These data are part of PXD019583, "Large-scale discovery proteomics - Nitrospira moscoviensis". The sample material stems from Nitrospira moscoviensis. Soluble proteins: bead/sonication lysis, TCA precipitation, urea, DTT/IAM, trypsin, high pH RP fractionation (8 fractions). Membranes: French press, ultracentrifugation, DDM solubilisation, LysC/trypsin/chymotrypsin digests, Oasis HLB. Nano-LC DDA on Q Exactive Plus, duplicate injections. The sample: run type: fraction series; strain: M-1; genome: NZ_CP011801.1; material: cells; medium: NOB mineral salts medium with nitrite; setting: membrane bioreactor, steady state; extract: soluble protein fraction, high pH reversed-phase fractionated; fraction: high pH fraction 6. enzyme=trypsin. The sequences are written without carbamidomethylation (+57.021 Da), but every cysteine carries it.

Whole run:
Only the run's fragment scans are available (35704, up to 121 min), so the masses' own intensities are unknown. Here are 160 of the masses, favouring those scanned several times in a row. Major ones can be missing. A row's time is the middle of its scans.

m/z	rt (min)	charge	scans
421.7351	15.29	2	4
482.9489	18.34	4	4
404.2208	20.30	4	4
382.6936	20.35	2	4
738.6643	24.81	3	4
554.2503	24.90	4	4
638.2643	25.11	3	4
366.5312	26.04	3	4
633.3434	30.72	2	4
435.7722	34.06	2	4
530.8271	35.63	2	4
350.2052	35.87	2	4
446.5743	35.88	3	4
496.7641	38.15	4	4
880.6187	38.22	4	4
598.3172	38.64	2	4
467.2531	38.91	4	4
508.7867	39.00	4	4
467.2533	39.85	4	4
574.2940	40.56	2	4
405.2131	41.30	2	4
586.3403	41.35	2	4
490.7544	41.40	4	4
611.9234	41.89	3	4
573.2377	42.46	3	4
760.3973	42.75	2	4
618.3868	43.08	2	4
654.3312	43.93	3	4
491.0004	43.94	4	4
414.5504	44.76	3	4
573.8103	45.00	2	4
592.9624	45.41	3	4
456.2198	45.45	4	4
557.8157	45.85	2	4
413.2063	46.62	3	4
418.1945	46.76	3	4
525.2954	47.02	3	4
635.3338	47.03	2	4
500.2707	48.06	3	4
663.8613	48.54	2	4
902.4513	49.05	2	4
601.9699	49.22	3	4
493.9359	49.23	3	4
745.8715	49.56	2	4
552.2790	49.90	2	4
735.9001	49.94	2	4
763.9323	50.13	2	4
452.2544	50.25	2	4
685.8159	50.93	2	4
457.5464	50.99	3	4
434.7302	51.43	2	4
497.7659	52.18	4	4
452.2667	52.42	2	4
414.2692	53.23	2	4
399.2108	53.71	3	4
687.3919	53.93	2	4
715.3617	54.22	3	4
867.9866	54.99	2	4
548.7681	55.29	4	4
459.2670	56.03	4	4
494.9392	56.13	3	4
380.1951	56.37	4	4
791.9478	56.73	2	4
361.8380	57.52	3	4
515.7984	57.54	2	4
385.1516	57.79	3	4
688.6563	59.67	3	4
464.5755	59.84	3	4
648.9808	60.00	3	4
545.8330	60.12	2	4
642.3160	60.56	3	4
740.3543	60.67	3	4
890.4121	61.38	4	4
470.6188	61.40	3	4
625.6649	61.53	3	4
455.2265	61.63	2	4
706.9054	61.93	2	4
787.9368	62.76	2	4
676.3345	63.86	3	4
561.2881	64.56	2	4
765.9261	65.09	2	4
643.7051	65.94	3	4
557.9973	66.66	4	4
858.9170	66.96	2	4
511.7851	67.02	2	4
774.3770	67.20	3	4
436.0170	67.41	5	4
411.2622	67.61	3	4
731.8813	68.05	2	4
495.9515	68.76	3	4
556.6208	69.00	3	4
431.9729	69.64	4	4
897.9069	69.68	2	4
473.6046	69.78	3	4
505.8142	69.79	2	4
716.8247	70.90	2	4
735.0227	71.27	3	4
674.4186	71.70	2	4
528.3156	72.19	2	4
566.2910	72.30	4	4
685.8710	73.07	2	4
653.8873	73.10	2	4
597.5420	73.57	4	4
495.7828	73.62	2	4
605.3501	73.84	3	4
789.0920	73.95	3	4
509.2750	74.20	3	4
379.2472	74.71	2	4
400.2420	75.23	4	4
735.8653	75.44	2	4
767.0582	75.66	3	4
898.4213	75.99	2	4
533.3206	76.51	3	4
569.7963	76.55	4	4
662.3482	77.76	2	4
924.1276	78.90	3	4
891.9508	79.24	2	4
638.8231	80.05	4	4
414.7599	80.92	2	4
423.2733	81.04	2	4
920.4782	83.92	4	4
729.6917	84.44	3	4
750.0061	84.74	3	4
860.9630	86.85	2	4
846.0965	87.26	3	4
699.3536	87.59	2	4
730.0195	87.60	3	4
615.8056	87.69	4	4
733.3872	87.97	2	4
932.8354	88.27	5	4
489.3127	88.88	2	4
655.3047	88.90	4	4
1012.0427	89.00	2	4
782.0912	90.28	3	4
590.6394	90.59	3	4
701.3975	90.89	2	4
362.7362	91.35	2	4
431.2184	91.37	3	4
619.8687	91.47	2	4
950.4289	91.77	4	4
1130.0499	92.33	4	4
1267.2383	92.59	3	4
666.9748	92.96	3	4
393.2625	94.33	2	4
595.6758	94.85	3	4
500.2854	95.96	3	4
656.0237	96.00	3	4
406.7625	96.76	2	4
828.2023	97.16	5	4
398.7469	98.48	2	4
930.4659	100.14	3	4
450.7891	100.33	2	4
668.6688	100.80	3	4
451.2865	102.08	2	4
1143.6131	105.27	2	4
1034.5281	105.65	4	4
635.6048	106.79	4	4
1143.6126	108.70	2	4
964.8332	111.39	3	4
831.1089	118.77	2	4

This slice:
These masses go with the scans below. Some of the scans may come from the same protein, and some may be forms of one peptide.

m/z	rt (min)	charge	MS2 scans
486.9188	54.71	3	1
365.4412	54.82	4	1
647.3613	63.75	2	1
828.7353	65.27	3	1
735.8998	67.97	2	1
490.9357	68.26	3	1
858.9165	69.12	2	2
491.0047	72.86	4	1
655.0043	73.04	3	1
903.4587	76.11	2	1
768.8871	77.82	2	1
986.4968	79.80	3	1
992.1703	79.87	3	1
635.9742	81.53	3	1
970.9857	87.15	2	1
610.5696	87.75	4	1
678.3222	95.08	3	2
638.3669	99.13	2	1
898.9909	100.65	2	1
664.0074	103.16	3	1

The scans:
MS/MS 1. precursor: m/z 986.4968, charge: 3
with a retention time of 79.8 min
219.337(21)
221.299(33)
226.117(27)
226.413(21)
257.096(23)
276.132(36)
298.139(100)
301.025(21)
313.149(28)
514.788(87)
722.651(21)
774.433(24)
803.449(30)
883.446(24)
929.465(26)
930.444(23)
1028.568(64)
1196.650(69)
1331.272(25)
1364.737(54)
Match: FQFTGASSPLMQPAEPAPAPQSSQAVLAK picked at isotope +1, tentative
Protein: OmpA-like domain-containing protein (NITMOv2_0169, A0A0K2G6X2), if the peptide is right
Fragment ions:
| m/z | ion |
|---|---|
| 226.117 | internal-QP |
| 276.132 | b_2 |
| 298.139 | internal-PAE |
| 313.149 | internal-PQS |
| 514.788 | y_10++ |
| 803.449 | y_8 |
| 1028.568 | y_10 |
| 1196.650 | y_12 |
| 1364.737 | y_14 |

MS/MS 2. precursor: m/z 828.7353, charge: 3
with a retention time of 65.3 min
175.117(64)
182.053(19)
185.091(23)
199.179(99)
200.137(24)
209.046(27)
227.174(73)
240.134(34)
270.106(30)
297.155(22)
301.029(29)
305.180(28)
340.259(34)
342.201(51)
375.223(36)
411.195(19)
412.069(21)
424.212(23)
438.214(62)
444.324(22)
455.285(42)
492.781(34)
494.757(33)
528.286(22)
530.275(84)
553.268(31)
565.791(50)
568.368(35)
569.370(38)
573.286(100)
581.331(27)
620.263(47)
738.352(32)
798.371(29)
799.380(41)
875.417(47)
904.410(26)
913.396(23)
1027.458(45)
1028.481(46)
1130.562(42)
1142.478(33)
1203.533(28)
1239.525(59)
Match: LIDCHVHLAALPDGGN(deam)GCYISAK picked at isotope +2, fairly confident
Protein: Putative Amidohydrolase (NITMOv2_1071, A0A0K2GA91)
Fragment ions:
| m/z | ion |
|---|---|
| 199.179 | a_2 |
| 200.137 | y_2-H2O |
| 227.174 | b_2 |
| 270.106 | internal-PDG |
| 305.180 | y_3 |
| 342.201 | b_3 |
| 438.214 | b_7++ |
| 494.757 | b_8++ |
| 530.275 | b_9++ |
| 565.791 | b_10++ |
| 581.331 | y_5 |
| 620.263 | y_12++ |
| 738.352 | b_6 |
| 798.371 | y_7 |
| 799.380 | y_7 iso1 |
| 875.417 | b_7 |
| 913.396 | y_8 |
| 1027.458 | y_10 |
| 1130.562 | b_10 |
| 1142.478 | y_11 |
| 1239.525 | y_12 |

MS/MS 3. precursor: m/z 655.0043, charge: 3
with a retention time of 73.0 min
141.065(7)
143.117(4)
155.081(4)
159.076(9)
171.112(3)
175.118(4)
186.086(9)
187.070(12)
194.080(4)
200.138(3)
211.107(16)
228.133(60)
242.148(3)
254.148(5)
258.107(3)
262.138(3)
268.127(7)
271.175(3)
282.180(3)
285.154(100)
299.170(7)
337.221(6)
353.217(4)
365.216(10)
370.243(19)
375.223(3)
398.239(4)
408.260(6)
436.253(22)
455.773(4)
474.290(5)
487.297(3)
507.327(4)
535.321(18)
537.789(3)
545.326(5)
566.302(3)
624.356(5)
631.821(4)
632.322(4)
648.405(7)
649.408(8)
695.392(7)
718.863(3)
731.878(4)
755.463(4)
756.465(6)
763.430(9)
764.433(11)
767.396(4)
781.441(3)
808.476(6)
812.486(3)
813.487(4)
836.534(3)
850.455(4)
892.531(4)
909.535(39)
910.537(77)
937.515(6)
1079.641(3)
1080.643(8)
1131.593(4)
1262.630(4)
Match: GEAGLATVMGHEIAHALQR picked at isotope +2, fairly confident
Protein: Putative Peptidase M48, Ste24p (NITMOv2_3322, A0A0K2GFH7)
Fragment ions:
| m/z | ion |
|---|---|
| 159.076 | a_2 |
| 175.118 | y_1 |
| 187.070 | b_2 |
| 258.107 | b_3 |
| 487.297 | y_4 |
| 537.789 | y_9++ |
| 566.302 | y_10++ |
| 624.356 | y_5 |
| 631.821 | y_11++ |
| 632.322 | y_11++ iso1 |
| 695.392 | y_6 |
| 731.878 | y_13++ |
| 767.396 | y_14++ |
| 808.476 | y_7 |
| 937.515 | y_8 |
| 1131.593 | y_10 |
| 1262.630 | y_11 |

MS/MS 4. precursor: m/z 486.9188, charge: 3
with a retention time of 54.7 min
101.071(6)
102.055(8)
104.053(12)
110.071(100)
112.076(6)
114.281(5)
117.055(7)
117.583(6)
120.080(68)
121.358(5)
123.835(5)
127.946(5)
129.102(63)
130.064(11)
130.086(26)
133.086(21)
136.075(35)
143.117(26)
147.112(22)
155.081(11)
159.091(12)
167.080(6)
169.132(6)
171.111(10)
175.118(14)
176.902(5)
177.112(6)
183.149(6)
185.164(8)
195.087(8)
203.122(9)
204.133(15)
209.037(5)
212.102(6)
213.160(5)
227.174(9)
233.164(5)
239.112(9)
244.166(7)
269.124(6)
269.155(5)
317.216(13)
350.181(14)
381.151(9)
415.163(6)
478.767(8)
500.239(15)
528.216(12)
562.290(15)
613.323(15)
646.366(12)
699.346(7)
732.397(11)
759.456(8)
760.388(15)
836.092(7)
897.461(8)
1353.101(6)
Match: DRLDLFHGPNFK, fairly confident
Protein: Putative Mannosyltransferase (NITMOv2_3519, A0A0K2GG51)
Fragment ions:
| m/z | ion |
|---|---|
| 110.071 | imm H |
| 120.080 | imm F |
| 129.102 | y_1-H2O |
| 130.086 | y_1-NH3 |
| 147.112 | y_1 |
| 350.181 | y_6++ |
| 500.239 | b_4 |
| 562.290 | y_5 |
| 613.323 | b_5 |
| 699.346 | y_6 |
| 732.397 | a_6 |
| 760.388 | b_6 |

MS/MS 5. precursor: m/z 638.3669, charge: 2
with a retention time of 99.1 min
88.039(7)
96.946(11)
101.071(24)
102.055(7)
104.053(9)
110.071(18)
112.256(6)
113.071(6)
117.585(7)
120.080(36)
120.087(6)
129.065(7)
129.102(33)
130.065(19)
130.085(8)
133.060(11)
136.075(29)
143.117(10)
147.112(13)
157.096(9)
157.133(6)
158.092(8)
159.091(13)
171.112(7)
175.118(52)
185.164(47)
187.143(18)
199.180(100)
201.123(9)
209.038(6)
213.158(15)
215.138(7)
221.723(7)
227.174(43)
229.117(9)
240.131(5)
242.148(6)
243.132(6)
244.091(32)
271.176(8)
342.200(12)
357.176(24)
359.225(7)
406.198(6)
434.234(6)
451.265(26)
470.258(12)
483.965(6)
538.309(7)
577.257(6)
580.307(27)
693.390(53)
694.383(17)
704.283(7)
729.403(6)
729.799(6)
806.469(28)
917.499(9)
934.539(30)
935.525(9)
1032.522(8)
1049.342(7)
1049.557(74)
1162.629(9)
Match: LLDQLIEYLR, confident
Protein: OmpA-like domain-containing protein (NITMOv2_0169, A0A0K2G6X2)
Fragment ions:
| m/z | ion |
|---|---|
| 88.039 | imm D |
| 101.071 | imm Q |
| 102.055 | imm E |
| 136.075 | imm Y |
| 158.092 | y_1-NH3 |
| 175.118 | y_1 |
| 199.180 | a_2 |
| 201.123 | internal-LD-CO |
| 215.138 | internal-IE-CO |
| 227.174 | b_2 |
| 229.117 | internal-LD |
| 242.148 | internal-QL |
| 243.132 | internal-IE |
| 244.091 | internal-DQ |
| 271.176 | y_2-NH3 |
| 342.200 | b_3 |
| 357.176 | internal-LDQ |
| 406.198 | internal-IEY |
| 434.234 | y_3-NH3 |
| 451.265 | y_3 |
| 470.258 | b_4 |
| 580.307 | y_4 |
| 693.390 | y_5 |
| 806.469 | y_6 |
| 917.499 | y_7-NH3 |
| 934.539 | y_7 |
| 1032.522 | y_8-NH3 |
| 1049.557 | y_8 |
| 1162.629 | y_9 |

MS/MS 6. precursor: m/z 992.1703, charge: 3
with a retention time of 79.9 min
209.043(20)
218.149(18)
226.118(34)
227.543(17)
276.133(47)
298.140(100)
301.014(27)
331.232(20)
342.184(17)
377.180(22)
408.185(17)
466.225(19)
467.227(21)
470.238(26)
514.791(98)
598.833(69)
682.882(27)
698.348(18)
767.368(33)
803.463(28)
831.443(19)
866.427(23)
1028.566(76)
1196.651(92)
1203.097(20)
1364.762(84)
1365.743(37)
Match: FQFTGASSPLM(ox)QPAEPAPAPQSSQAVLAK picked at isotope +2, fairly confident
Protein: OmpA-like domain-containing protein (NITMOv2_0169, A0A0K2G6X2)
Fragment ions:
| m/z | ion |
|---|---|
| 218.149 | y_2 |
| 226.118 | internal-QP |
| 276.133 | b_2 |
| 298.140 | internal-PAE |
| 331.232 | y_3 |
| 377.180 | internal-QFT |
| 466.225 | internal-PAEPA |
| 514.791 | y_10++ |
| 598.833 | y_12++ |
| 682.882 | y_14++ |
| 803.463 | y_8 |
| 831.443 | y_17++ |
| 1028.566 | y_10 |
| 1196.651 | y_12 |
| 1364.762 | y_14 |

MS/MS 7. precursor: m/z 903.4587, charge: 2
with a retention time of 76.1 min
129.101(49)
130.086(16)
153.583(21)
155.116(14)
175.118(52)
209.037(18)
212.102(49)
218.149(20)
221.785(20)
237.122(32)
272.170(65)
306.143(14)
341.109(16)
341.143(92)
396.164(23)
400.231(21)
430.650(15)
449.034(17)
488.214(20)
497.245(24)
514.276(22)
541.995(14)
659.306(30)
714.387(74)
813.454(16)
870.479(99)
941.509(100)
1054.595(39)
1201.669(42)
Match: TYPNEFLAGVSINPQR, confident
Protein: Putative Amidohydrolase (NITMOv2_1071, A0A0K2GA91)
Fragment ions:
| m/z | ion |
|---|---|
| 175.118 | y_1 |
| 212.102 | internal-PN |
| 237.122 | a_2 |
| 341.143 | internal-PNE |
| 400.231 | y_3 |
| 488.214 | internal-PNEF |
| 497.245 | y_4-NH3 |
| 514.276 | y_4 |
| 714.387 | y_6 |
| 813.454 | y_7 |
| 870.479 | y_8 |
| 941.509 | y_9 |
| 1054.595 | y_10 |
| 1201.669 | y_11 |

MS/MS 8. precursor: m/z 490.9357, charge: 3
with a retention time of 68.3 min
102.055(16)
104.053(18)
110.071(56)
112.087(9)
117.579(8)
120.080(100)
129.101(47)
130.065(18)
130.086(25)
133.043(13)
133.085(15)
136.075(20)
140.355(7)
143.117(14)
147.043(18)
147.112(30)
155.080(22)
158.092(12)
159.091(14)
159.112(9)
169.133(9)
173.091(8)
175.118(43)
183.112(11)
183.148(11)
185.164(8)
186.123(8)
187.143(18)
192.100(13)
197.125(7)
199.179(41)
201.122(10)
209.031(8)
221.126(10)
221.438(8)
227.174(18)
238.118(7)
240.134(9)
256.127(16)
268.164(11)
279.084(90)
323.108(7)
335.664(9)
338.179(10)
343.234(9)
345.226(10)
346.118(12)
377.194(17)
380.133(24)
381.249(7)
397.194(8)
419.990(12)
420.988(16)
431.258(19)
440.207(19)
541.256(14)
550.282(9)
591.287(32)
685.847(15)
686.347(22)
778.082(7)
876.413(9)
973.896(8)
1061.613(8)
Match: LITPGLGDLCANVK, fairly confident
Protein: 2-dehydropantoate 2-reductase (NITMOv2_2466, A0A0K2GDD7)
Fragment ions:
| m/z | ion |
|---|---|
| 129.101 | y_1-H2O |
| 130.086 | y_1-NH3 |
| 133.043 | imm C(cam) |
| 147.112 | y_1 |
| 199.179 | a_2 |
| 227.174 | b_2 |
| 431.258 | y_4 |
| 591.287 | y_5 |
| 876.413 | y_8 |

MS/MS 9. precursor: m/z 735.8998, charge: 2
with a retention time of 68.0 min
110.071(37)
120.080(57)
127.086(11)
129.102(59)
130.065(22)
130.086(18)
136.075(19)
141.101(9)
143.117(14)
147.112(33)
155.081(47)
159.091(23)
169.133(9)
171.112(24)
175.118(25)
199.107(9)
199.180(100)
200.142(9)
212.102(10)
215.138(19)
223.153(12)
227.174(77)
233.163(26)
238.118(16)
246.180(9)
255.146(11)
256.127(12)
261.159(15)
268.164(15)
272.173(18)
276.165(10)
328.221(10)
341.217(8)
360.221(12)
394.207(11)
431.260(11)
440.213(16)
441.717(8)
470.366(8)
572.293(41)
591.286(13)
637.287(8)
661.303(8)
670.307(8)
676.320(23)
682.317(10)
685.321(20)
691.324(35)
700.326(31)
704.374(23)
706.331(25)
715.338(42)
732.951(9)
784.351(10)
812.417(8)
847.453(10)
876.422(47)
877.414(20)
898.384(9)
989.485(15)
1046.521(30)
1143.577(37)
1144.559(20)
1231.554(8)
The same neutral mass as scan 8, in a different charge state and at about the same time. The peaks in common include that scan's b_2, y_1, y_4, y_5 and y_8.
Match: LITPGLGDLCANVK, confident
Protein: 2-dehydropantoate 2-reductase (NITMOv2_2466, A0A0K2GDD7)
Fragment ions:
| m/z | ion |
|---|---|
| 129.102 | y_1-H2O |
| 130.086 | y_1-NH3 |
| 147.112 | y_1 |
| 199.180 | a_2 |
| 227.174 | b_2 |
| 238.118 | internal-TPG-H2O |
| 246.180 | y_2 |
| 256.127 | internal-TPG |
| 268.164 | internal-PGL |
| 328.221 | b_3 |
| 360.221 | y_3 |
| 431.260 | y_4 |
| 440.213 | internal-PGLGD |
| 572.293 | y_11++ |
| 591.286 | y_5 |
| 704.374 | y_6 |
| 876.422 | y_8 |
| 1046.521 | y_10 |
| 1143.577 | y_11 |

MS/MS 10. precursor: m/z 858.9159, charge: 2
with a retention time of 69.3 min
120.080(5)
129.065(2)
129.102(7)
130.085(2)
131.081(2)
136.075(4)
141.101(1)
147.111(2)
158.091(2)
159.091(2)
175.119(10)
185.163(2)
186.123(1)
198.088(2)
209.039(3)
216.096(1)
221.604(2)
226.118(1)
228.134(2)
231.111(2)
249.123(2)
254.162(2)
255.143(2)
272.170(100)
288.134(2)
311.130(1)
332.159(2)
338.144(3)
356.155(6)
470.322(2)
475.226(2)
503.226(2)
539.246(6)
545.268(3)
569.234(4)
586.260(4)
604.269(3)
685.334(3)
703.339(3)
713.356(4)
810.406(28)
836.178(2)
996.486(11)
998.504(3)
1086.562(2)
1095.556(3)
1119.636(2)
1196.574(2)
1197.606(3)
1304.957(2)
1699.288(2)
Match: SAGGTFTVWPPAASDPR, confident
Protein: 2-dehydropantoate 2-reductase (NITMOv2_2466, A0A0K2GDD7)
Fragment ions:
| m/z | ion |
|---|---|
| 120.080 | imm F |
| 129.065 | internal-AG |
| 131.081 | a_2 |
| 158.091 | y_1-NH3 |
| 159.091 | imm W |
| 175.119 | y_1 |
| 198.088 | b_3-H2O |
| 216.096 | b_3 |
| 231.111 | internal-TF-H2O |
| 249.123 | internal-TF |
| 254.162 | y_2-H2O |
| 255.143 | y_2-NH3 |
| 272.170 | y_2 |
| 356.155 | b_5-H2O |
| 503.226 | b_6-H2O |
| 539.246 | internal-PPAASD |
| 545.268 | y_5 |
| 604.269 | b_7-H2O |
| 703.339 | b_8-H2O |
| 713.356 | y_7 |
| 810.406 | y_8 |
| 996.486 | y_9 |
| 1095.556 | y_10 |

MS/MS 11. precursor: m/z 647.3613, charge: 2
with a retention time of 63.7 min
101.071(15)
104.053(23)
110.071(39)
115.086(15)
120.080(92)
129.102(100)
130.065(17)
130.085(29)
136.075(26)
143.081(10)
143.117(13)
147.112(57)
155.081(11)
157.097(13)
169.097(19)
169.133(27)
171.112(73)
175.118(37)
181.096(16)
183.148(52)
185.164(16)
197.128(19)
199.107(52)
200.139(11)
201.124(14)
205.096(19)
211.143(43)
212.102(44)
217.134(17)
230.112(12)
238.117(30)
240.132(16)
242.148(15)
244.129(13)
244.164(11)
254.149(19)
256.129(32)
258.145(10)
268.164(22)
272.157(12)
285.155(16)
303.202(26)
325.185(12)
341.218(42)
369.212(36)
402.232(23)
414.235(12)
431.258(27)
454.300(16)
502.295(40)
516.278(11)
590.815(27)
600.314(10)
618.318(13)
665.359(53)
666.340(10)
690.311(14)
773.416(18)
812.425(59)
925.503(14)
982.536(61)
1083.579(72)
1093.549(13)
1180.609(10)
Match: LPTGLFYAQGVK, confident
Protein: site-specific DNA-methyltransferase (adenine-specific) (NITMOv2_1889, A0A0K2GBR2)
Fragment ions:
| m/z | ion |
|---|---|
| 101.071 | imm Q |
| 120.080 | imm F |
| 129.102 | y_1-H2O |
| 130.085 | y_1-NH3 |
| 136.075 | imm Y |
| 143.117 | internal-GL-CO |
| 147.112 | y_1 |
| 157.097 | internal-GV |
| 171.112 | internal-GL |
| 181.096 | internal-PT-H2O |
| 183.148 | a_2 |
| 199.107 | internal-PT |
| 211.143 | b_2 |
| 238.117 | internal-PTG-H2O |
| 254.149 | internal-TGL-H2O |
| 256.129 | internal-PTG |
| 272.157 | internal-TGL |
| 285.155 | internal-QGV |
| 303.202 | y_3 |
| 341.218 | a_4 |
| 369.212 | b_4 |
| 414.235 | y_4-NH3 |
| 431.258 | y_4 |
| 502.295 | y_5 |
| 516.278 | internal-PTGLF |
| 590.815 | y_11++ |
| 665.359 | y_6 |
| 812.425 | y_7 |
| 925.503 | y_8 |
| 982.536 | y_9 |
| 1083.579 | y_10 |

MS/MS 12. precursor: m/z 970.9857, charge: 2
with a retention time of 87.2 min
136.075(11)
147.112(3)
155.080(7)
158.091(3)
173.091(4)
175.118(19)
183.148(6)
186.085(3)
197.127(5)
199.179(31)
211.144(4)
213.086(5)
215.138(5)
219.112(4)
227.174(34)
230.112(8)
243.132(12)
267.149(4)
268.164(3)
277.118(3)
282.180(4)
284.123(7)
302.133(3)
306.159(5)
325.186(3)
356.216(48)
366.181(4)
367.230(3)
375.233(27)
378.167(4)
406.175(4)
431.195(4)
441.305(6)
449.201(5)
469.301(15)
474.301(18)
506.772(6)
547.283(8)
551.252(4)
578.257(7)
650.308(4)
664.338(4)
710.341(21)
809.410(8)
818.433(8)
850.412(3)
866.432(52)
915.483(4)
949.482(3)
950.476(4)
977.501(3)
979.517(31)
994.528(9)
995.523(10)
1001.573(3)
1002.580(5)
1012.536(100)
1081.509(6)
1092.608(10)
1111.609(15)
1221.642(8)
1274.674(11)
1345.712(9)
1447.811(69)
Match: ATEFFAYVPPGTADSVLR, confident
Protein: Putative Mannosyltransferase (NITMOv2_3519, A0A0K2GG51)
Fragment ions:
| m/z | ion |
|---|---|
| 136.075 | imm Y |
| 155.080 | b_2-H2O |
| 158.091 | y_1-NH3 |
| 173.091 | b_2 |
| 175.118 | y_1 |
| 230.112 | internal-GTA |
| 284.123 | b_3-H2O |
| 302.133 | b_3 |
| 366.181 | internal-FFA |
| 378.167 | internal-TEF |
| 431.195 | b_4-H2O |
| 449.201 | b_4 |
| 474.301 | y_4 |
| 506.772 | y_10++ |
| 578.257 | b_5-H2O |
| 818.433 | y_8 |
| 915.483 | y_9 |
| 994.528 | y_10-H2O |
| 995.523 | y_10-H2O iso1 |
| 1012.536 | y_10 |
| 1111.609 | y_11 |
| 1274.674 | y_12 |
| 1345.712 | y_13 |

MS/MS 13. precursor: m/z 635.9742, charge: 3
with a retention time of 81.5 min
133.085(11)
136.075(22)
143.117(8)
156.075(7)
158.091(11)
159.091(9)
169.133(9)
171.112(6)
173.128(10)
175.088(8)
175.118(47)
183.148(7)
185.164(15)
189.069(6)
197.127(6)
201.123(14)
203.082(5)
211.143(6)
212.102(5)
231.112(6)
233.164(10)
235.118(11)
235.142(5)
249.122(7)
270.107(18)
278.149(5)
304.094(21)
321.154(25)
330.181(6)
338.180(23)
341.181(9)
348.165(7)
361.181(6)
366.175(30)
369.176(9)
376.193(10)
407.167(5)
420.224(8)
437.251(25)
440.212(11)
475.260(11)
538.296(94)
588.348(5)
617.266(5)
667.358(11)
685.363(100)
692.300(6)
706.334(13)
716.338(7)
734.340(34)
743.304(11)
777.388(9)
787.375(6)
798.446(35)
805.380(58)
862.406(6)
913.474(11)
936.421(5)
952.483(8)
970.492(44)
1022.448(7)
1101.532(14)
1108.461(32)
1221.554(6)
Match: LDHPGDVAMGDLFTVYR, confident
Protein: OmpA-like domain-containing protein (NITMOv2_0169, A0A0K2G6X2)
Fragment ions:
| m/z | ion |
|---|---|
| 136.075 | imm Y |
| 143.117 | internal-VA-CO |
| 158.091 | y_1-NH3 |
| 171.112 | internal-VA |
| 175.088 | internal-AM-CO |
| 175.118 | y_1 |
| 189.069 | internal-MG |
| 201.123 | a_2 |
| 203.082 | internal-AM |
| 231.112 | internal-FT-H2O |
| 235.118 | internal-HP |
| 249.122 | internal-FT |
| 270.107 | internal-PGD |
| 304.094 | internal-MGD |
| 321.154 | y_2-NH3 |
| 338.180 | y_2 |
| 348.165 | b_3-H2O |
| 366.175 | b_3 |
| 369.176 | internal-PGDV |
| 407.167 | internal-DHPG |
| 420.224 | y_3-NH3 |
| 437.251 | y_3 |
| 440.212 | internal-PGDVA |
| 538.296 | y_4 |
| 617.266 | b_6-H2O |
| 667.358 | y_5-H2O |
| 685.363 | y_5 |
| 716.338 | b_7-H2O |
| 734.340 | b_7 |
| 777.388 | a_8 |
| 787.375 | b_8-H2O |
| 798.446 | y_6 |
| 805.380 | b_8 |
| 913.474 | y_7 |
| 936.421 | b_9 |
| 952.483 | y_8-H2O |
| 970.492 | y_8 |
| 1101.532 | y_9 |
| 1108.461 | b_11 |
| 1221.554 | b_12 |

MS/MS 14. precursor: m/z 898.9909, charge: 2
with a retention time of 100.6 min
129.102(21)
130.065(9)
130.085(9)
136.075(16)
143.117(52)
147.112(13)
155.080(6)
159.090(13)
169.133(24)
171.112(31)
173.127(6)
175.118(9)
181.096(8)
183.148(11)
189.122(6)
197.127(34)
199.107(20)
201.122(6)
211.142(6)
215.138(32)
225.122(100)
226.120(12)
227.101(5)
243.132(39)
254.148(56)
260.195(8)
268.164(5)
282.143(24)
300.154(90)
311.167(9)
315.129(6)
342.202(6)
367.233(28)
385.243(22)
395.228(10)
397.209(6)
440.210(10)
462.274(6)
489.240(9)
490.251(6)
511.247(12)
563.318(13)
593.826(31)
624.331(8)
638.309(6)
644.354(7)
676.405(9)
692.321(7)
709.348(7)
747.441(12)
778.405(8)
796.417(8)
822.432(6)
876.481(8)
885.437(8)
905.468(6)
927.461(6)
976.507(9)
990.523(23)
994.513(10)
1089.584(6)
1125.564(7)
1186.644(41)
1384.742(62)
Match: ELGIPTPVNEALTAMIK, confident
Protein: 2-dehydropantoate 2-reductase (NITMOv2_2466, A0A0K2GDD7)
Fragment ions:
| m/z | ion |
|---|---|
| 129.102 | y_1-H2O |
| 130.085 | y_1-NH3 |
| 143.117 | internal-LG-CO |
| 147.112 | y_1 |
| 169.133 | internal-PV-CO |
| 171.112 | internal-LG |
| 181.096 | internal-PT-H2O |
| 183.148 | internal-IP-CO |
| 197.127 | internal-PV |
| 199.107 | internal-PT |
| 211.142 | internal-IP |
| 215.138 | a_2 |
| 225.122 | b_2-H2O |
| 243.132 | b_2 |
| 260.195 | y_2 |
| 268.164 | internal-GIP |
| 282.143 | b_3-H2O |
| 300.154 | b_3 |
| 311.167 | internal-PVN |
| 315.129 | internal-NEA |
| 395.228 | b_4-H2O |
| 440.210 | internal-PVNE |
| 462.274 | y_4 |
| 511.247 | internal-PVNEA |
| 563.318 | y_5 |
| 593.826 | y_11++ |
| 624.331 | internal-PVNEAL |
| 638.309 | internal-PTPVNE |
| 644.354 | y_12++ |
| 676.405 | y_6 |
| 747.441 | y_7 |
| 876.481 | y_8 |
| 990.523 | y_9 |
| 1089.584 | y_10 |
| 1186.644 | y_11 |
| 1384.742 | y_13 |

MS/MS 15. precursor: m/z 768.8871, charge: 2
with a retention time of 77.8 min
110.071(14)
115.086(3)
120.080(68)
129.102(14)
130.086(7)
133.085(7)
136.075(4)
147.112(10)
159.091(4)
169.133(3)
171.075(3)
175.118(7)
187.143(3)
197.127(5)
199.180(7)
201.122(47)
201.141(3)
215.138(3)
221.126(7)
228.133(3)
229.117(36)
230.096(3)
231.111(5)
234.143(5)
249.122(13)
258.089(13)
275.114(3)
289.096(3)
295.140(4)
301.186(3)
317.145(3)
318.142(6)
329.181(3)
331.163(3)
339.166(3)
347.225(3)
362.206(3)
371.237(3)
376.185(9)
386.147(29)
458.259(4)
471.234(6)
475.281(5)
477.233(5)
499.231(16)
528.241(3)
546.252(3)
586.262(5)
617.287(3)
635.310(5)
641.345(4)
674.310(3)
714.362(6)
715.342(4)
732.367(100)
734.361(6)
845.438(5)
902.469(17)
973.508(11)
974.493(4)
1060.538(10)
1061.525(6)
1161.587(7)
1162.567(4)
Match: DLFTSAGIPCQLSK, confident
Protein: 2-dehydropantoate 2-reductase (NITMOv2_2466, A0A0K2GDD7)
Fragment ions:
| m/z | ion |
|---|---|
| 120.080 | imm F |
| 129.102 | y_1-H2O |
| 130.086 | y_1-NH3 |
| 147.112 | y_1 |
| 201.122 | a_2 |
| 221.126 | internal-FT-CO |
| 229.117 | b_2 |
| 230.096 | internal-PC-CO |
| 231.111 | internal-FT-H2O |
| 234.143 | y_2 |
| 249.122 | internal-FT |
| 258.089 | internal-PC |
| 289.096 | internal-CQ |
| 317.145 | internal-TSAG |
| 329.181 | internal-QLS |
| 347.225 | y_3 |
| 362.206 | internal-LFT |
| 376.185 | b_3 |
| 386.147 | internal-PCQ |
| 458.259 | y_4-NH3 |
| 475.281 | y_4 |
| 477.233 | b_4 |
| 499.231 | internal-IPCQ |
| 546.252 | b_5-H2O |
| 586.262 | internal-PCQLS |
| 617.287 | b_6-H2O |
| 674.310 | b_7-H2O |
| 714.362 | y_6-H2O |
| 715.342 | y_6-NH3 |
| 732.367 | y_6 |
| 973.508 | y_9 |
| 1060.538 | y_10 |
| 1161.587 | y_11 |

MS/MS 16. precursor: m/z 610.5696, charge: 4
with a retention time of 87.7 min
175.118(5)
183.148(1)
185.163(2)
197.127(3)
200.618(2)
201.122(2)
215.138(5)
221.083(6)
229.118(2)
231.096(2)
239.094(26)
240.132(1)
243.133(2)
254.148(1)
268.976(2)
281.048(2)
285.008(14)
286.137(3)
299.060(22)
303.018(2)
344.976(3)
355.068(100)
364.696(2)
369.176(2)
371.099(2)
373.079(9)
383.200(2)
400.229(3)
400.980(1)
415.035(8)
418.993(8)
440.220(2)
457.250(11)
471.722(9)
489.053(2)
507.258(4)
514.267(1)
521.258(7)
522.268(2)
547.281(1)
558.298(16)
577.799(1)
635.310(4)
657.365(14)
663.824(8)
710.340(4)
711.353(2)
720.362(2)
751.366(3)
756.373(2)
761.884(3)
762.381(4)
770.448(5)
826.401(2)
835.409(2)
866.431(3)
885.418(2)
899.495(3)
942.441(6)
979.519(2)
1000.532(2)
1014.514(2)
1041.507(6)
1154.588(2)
Match: HRVEAYEGVIDGLTEIVTGPQR, confident
Protein: Uncharacterized protein (NITMOv2_1400, A0A0K2GB61)
Fragment ions:
| m/z | ion |
|---|---|
| 175.118 | y_1 |
| 200.618 | y_3++ |
| 286.137 | internal-EGV |
| 383.200 | y_3-NH3 |
| 400.229 | y_3 |
| 440.220 | y_4-NH3 |
| 457.250 | y_4 |
| 471.722 | b_8++ |
| 514.267 | b_14+++ |
| 521.258 | b_9++ |
| 558.298 | y_5 |
| 577.799 | b_10++ |
| 635.310 | b_11++ |
| 657.365 | y_6 |
| 663.824 | b_12++ |
| 711.353 | b_13-H2O++ |
| 720.362 | b_13++ |
| 756.373 | b_6 |
| 761.884 | b_14-H2O++ |
| 762.381 | b_14-NH3++ |
| 770.448 | y_7 |
| 826.401 | b_15-H2O++ |
| 835.409 | b_15++ |
| 885.418 | b_7 |
| 899.495 | y_8 |
| 942.441 | b_8 |
| 1000.532 | y_9 |
| 1041.507 | b_9 |
| 1154.588 | b_10 |

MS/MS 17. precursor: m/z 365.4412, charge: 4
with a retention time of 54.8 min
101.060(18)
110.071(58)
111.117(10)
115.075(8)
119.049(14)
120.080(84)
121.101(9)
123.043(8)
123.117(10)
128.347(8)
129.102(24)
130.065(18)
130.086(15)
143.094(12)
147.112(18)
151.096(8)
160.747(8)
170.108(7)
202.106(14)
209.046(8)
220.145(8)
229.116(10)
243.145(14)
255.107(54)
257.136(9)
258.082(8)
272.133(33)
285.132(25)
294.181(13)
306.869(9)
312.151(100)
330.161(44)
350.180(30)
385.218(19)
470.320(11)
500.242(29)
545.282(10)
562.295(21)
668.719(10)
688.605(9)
Same neutral mass as scan 4, in a different charge state and at about the same time. The peaks in common include that scan's b_4, y_1, y_5 and y_6++.
Match: DRLDLFHGPNFK, confident
Protein: Putative Mannosyltransferase (NITMOv2_3519, A0A0K2GG51)
Fragment ions:
| m/z | ion |
|---|---|
| 110.071 | imm H |
| 120.080 | imm F |
| 129.102 | y_1-H2O |
| 130.086 | y_1-NH3 |
| 147.112 | y_1 |
| 229.116 | internal-LD |
| 255.107 | b_2-NH3 |
| 257.136 | internal-FH-CO |
| 272.133 | b_2 |
| 285.132 | internal-FH |
| 294.181 | y_2 |
| 350.180 | y_6++ |
| 385.218 | b_3 |
| 500.242 | b_4 |
| 562.295 | y_5 |

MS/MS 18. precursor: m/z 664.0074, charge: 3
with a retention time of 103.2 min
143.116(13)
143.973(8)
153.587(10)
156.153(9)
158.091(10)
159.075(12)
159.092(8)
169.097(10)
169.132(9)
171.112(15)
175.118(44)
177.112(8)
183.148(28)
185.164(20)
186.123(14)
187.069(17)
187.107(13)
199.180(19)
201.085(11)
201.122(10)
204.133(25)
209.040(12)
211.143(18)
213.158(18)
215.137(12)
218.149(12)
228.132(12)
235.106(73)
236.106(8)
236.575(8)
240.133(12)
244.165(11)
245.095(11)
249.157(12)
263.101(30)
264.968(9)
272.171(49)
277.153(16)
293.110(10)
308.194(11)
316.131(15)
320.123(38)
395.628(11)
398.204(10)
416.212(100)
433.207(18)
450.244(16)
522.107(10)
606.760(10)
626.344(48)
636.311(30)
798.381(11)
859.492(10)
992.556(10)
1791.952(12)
Match: DFGLLLYELNGEPLPDGK, fairly confident
Protein: 2-dehydropantoate 2-reductase (NITMOv2_2466, A0A0K2GDD7)
Fragment ions:
| m/z | ion |
|---|---|
| 186.123 | y_2-H2O |
| 187.107 | y_2-NH3 |
| 204.133 | y_2 |
| 235.106 | a_2 |
| 263.101 | b_2 |
| 308.194 | internal-PLP |
| 320.123 | b_3 |
| 398.204 | y_4-H2O |
| 416.212 | y_4 |
| 433.207 | b_4 |
| 626.344 | y_6 |

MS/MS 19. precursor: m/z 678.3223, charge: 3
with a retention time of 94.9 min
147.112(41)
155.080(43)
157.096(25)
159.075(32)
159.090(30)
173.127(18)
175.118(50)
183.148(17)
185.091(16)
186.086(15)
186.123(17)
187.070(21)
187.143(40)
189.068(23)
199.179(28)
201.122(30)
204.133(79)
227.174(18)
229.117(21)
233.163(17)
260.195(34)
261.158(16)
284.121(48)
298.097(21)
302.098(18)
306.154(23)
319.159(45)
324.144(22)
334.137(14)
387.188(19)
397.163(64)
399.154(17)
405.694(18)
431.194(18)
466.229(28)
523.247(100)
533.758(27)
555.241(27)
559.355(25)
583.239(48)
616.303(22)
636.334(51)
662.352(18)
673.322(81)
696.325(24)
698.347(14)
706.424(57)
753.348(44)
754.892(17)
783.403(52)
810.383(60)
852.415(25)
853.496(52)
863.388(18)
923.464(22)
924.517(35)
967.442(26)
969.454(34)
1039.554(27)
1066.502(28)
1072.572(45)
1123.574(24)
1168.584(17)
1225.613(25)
Match: VCHWLGVDPGEFLGFDGK, confident
Protein: Helix-turn-helix domain protein (NITMOv2_2937, A0A0K2GFG3)
Fragment ions:
| m/z | ion |
|---|---|
| 147.112 | y_1 |
| 159.090 | imm W |
| 186.123 | y_2-H2O |
| 204.133 | y_2 |
| 284.121 | internal-PGE |
| 319.159 | y_3 |
| 334.137 | internal-GEF |
| 397.163 | b_3 |
| 466.229 | y_4 |
| 523.247 | y_5 |
| 533.758 | y_10++ |
| 583.239 | b_4 |
| 636.334 | y_6 |
| 696.325 | b_5 |
| 753.348 | b_6 |
| 783.403 | y_7 |
| 810.383 | y_15-NH3++ |
| 852.415 | b_7 |
| 967.442 | b_8 |
| 969.454 | y_9 |
| 1066.502 | y_10 |

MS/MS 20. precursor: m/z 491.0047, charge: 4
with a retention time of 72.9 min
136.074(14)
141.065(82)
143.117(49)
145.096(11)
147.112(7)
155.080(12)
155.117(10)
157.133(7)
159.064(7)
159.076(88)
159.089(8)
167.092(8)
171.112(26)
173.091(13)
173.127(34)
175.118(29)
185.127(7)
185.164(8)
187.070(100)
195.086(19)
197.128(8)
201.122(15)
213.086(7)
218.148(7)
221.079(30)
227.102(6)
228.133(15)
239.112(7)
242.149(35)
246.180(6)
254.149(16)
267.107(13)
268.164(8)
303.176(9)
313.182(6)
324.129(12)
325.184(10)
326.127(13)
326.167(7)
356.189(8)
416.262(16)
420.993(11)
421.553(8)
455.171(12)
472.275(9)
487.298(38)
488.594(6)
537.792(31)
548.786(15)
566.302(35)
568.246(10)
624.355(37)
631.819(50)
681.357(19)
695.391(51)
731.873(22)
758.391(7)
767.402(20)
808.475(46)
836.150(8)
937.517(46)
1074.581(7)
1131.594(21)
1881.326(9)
Match: GEAGLATVMGHEIAHALQR, confident
Protein: Putative Peptidase M48, Ste24p (NITMOv2_3322, A0A0K2GFH7)
Fragment ions:
| m/z | ion |
|---|---|
| 143.117 | internal-GL-CO |
| 145.096 | internal-AT-CO |
| 155.080 | internal-AT-H2O |
| 157.133 | internal-LA-CO |
| 159.076 | a_2 |
| 167.092 | internal-GH-CO |
| 171.112 | internal-GL |
| 173.091 | internal-AT |
| 173.127 | internal-TV-CO |
| 175.118 | y_1 |
| 185.127 | internal-LA |
| 187.070 | b_2 |
| 195.086 | internal-GH |
| 201.122 | internal-TV |
| 239.112 | internal-HE-CO |
| 242.149 | internal-LQ |
| 267.107 | internal-HE |
| 303.176 | y_2 |
| 313.182 | y_8+++ |
| 324.129 | internal-GHE |
| 326.127 | internal-MGH |
| 416.262 | y_3 |
| 421.553 | y_11+++ |
| 455.171 | internal-MGHE |
| 487.298 | y_4 |
| 537.792 | y_9++ |
| 566.302 | y_10++ |
| 624.355 | y_5 |
| 631.819 | y_11++ |
| 681.357 | y_12++ |
| 695.391 | y_6 |
| 731.873 | y_13++ |
| 758.391 | y_14-H2O++ |
| 767.402 | y_14++ |
| 808.475 | y_7 |
| 937.517 | y_8 |
| 1074.581 | y_9 |
| 1131.594 | y_10 |

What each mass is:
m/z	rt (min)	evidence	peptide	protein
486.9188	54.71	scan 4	DRLDLFHGPNFK	Putative Mannosyltransferase (A0A0K2GG51)
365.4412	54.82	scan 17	DRLDLFHGPNFK	Putative Mannosyltransferase (A0A0K2GG51)
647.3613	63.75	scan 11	LPTGLFYAQGVK	site-specific DNA-methyltransferase (adenine-specific) (A0A0K2GBR2)
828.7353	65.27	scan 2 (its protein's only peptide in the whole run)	LIDCHVHLAALPDGGN(deam)GCYISAK picked at isotope +2	Putative Amidohydrolase (A0A0K2GA91) (rests on one peptide)
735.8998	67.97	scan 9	LITPGLGDLCANVK	2-dehydropantoate 2-reductase (A0A0K2GDD7)
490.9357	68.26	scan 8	LITPGLGDLCANVK	2-dehydropantoate 2-reductase (A0A0K2GDD7)
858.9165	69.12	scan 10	SAGGTFTVWPPAASDPR	2-dehydropantoate 2-reductase (A0A0K2GDD7)
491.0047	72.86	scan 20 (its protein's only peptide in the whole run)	GEAGLATVMGHEIAHALQR	Putative Peptidase M48, Ste24p (A0A0K2GFH7) (rests on one peptide)
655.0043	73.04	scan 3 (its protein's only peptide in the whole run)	GEAGLATVMGHEIAHALQR picked at isotope +2	Putative Peptidase M48, Ste24p (A0A0K2GFH7) (rests on one peptide)
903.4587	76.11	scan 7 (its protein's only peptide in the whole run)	TYPNEFLAGVSINPQR	Putative Amidohydrolase (A0A0K2GA91) (rests on one peptide)
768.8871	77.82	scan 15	DLFTSAGIPCQLSK	2-dehydropantoate 2-reductase (A0A0K2GDD7)
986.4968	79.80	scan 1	FQFTGASSPLMQPAEPAPAPQSSQAVLAK picked at isotope +1 (uncertain)	OmpA-like domain-containing protein (A0A0K2G6X2), if the peptide is right
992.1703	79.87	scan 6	FQFTGASSPLM(ox)QPAEPAPAPQSSQAVLAK picked at isotope +2	OmpA-like domain-containing protein (A0A0K2G6X2)
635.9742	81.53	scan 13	LDHPGDVAMGDLFTVYR	OmpA-like domain-containing protein (A0A0K2G6X2)
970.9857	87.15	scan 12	ATEFFAYVPPGTADSVLR	Putative Mannosyltransferase (A0A0K2GG51)
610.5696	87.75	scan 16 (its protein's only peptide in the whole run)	HRVEAYEGVIDGLTEIVTGPQR	Uncharacterized protein (A0A0K2GB61) (rests on one peptide)
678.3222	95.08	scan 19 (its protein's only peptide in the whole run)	VCHWLGVDPGEFLGFDGK	Helix-turn-helix domain protein (A0A0K2GFG3) (rests on one peptide)
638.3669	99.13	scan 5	LLDQLIEYLR	OmpA-like domain-containing protein (A0A0K2G6X2)
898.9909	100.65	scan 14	ELGIPTPVNEALTAMIK	2-dehydropantoate 2-reductase (A0A0K2GDD7)
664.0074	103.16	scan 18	DFGLLLYELNGEPLPDGK	2-dehydropantoate 2-reductase (A0A0K2GDD7)

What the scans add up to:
- Scans 2 and 7: 2 peptides of Putative Amidohydrolase (NITMOv2_1071, A0A0K2GA91). These scans cover residues 8-30 and 110-125 of its 323 residues.
- Scans 4, 12 and 17: 2 peptides of Putative Mannosyltransferase (NITMOv2_3519, A0A0K2GG51). These scans cover residues 34-51 and 78-89 of its 372 residues.
- Scans 5, 6 and 13: 3 peptides of OmpA-like domain-containing protein (NITMOv2_0169, A0A0K2G6X2). These scans cover residues 81-97, 250-278 and 329-338 of its 519 residues. Scan 1 may belong here too.
- Scans 8, 9, 10, 14, 15 and 18: 5 peptides of 2-dehydropantoate 2-reductase (NITMOv2_2466, A0A0K2GDD7). These scans cover residues 48-64, 163-176, 281-297, 389-406 and 412-425 of its 450 residues.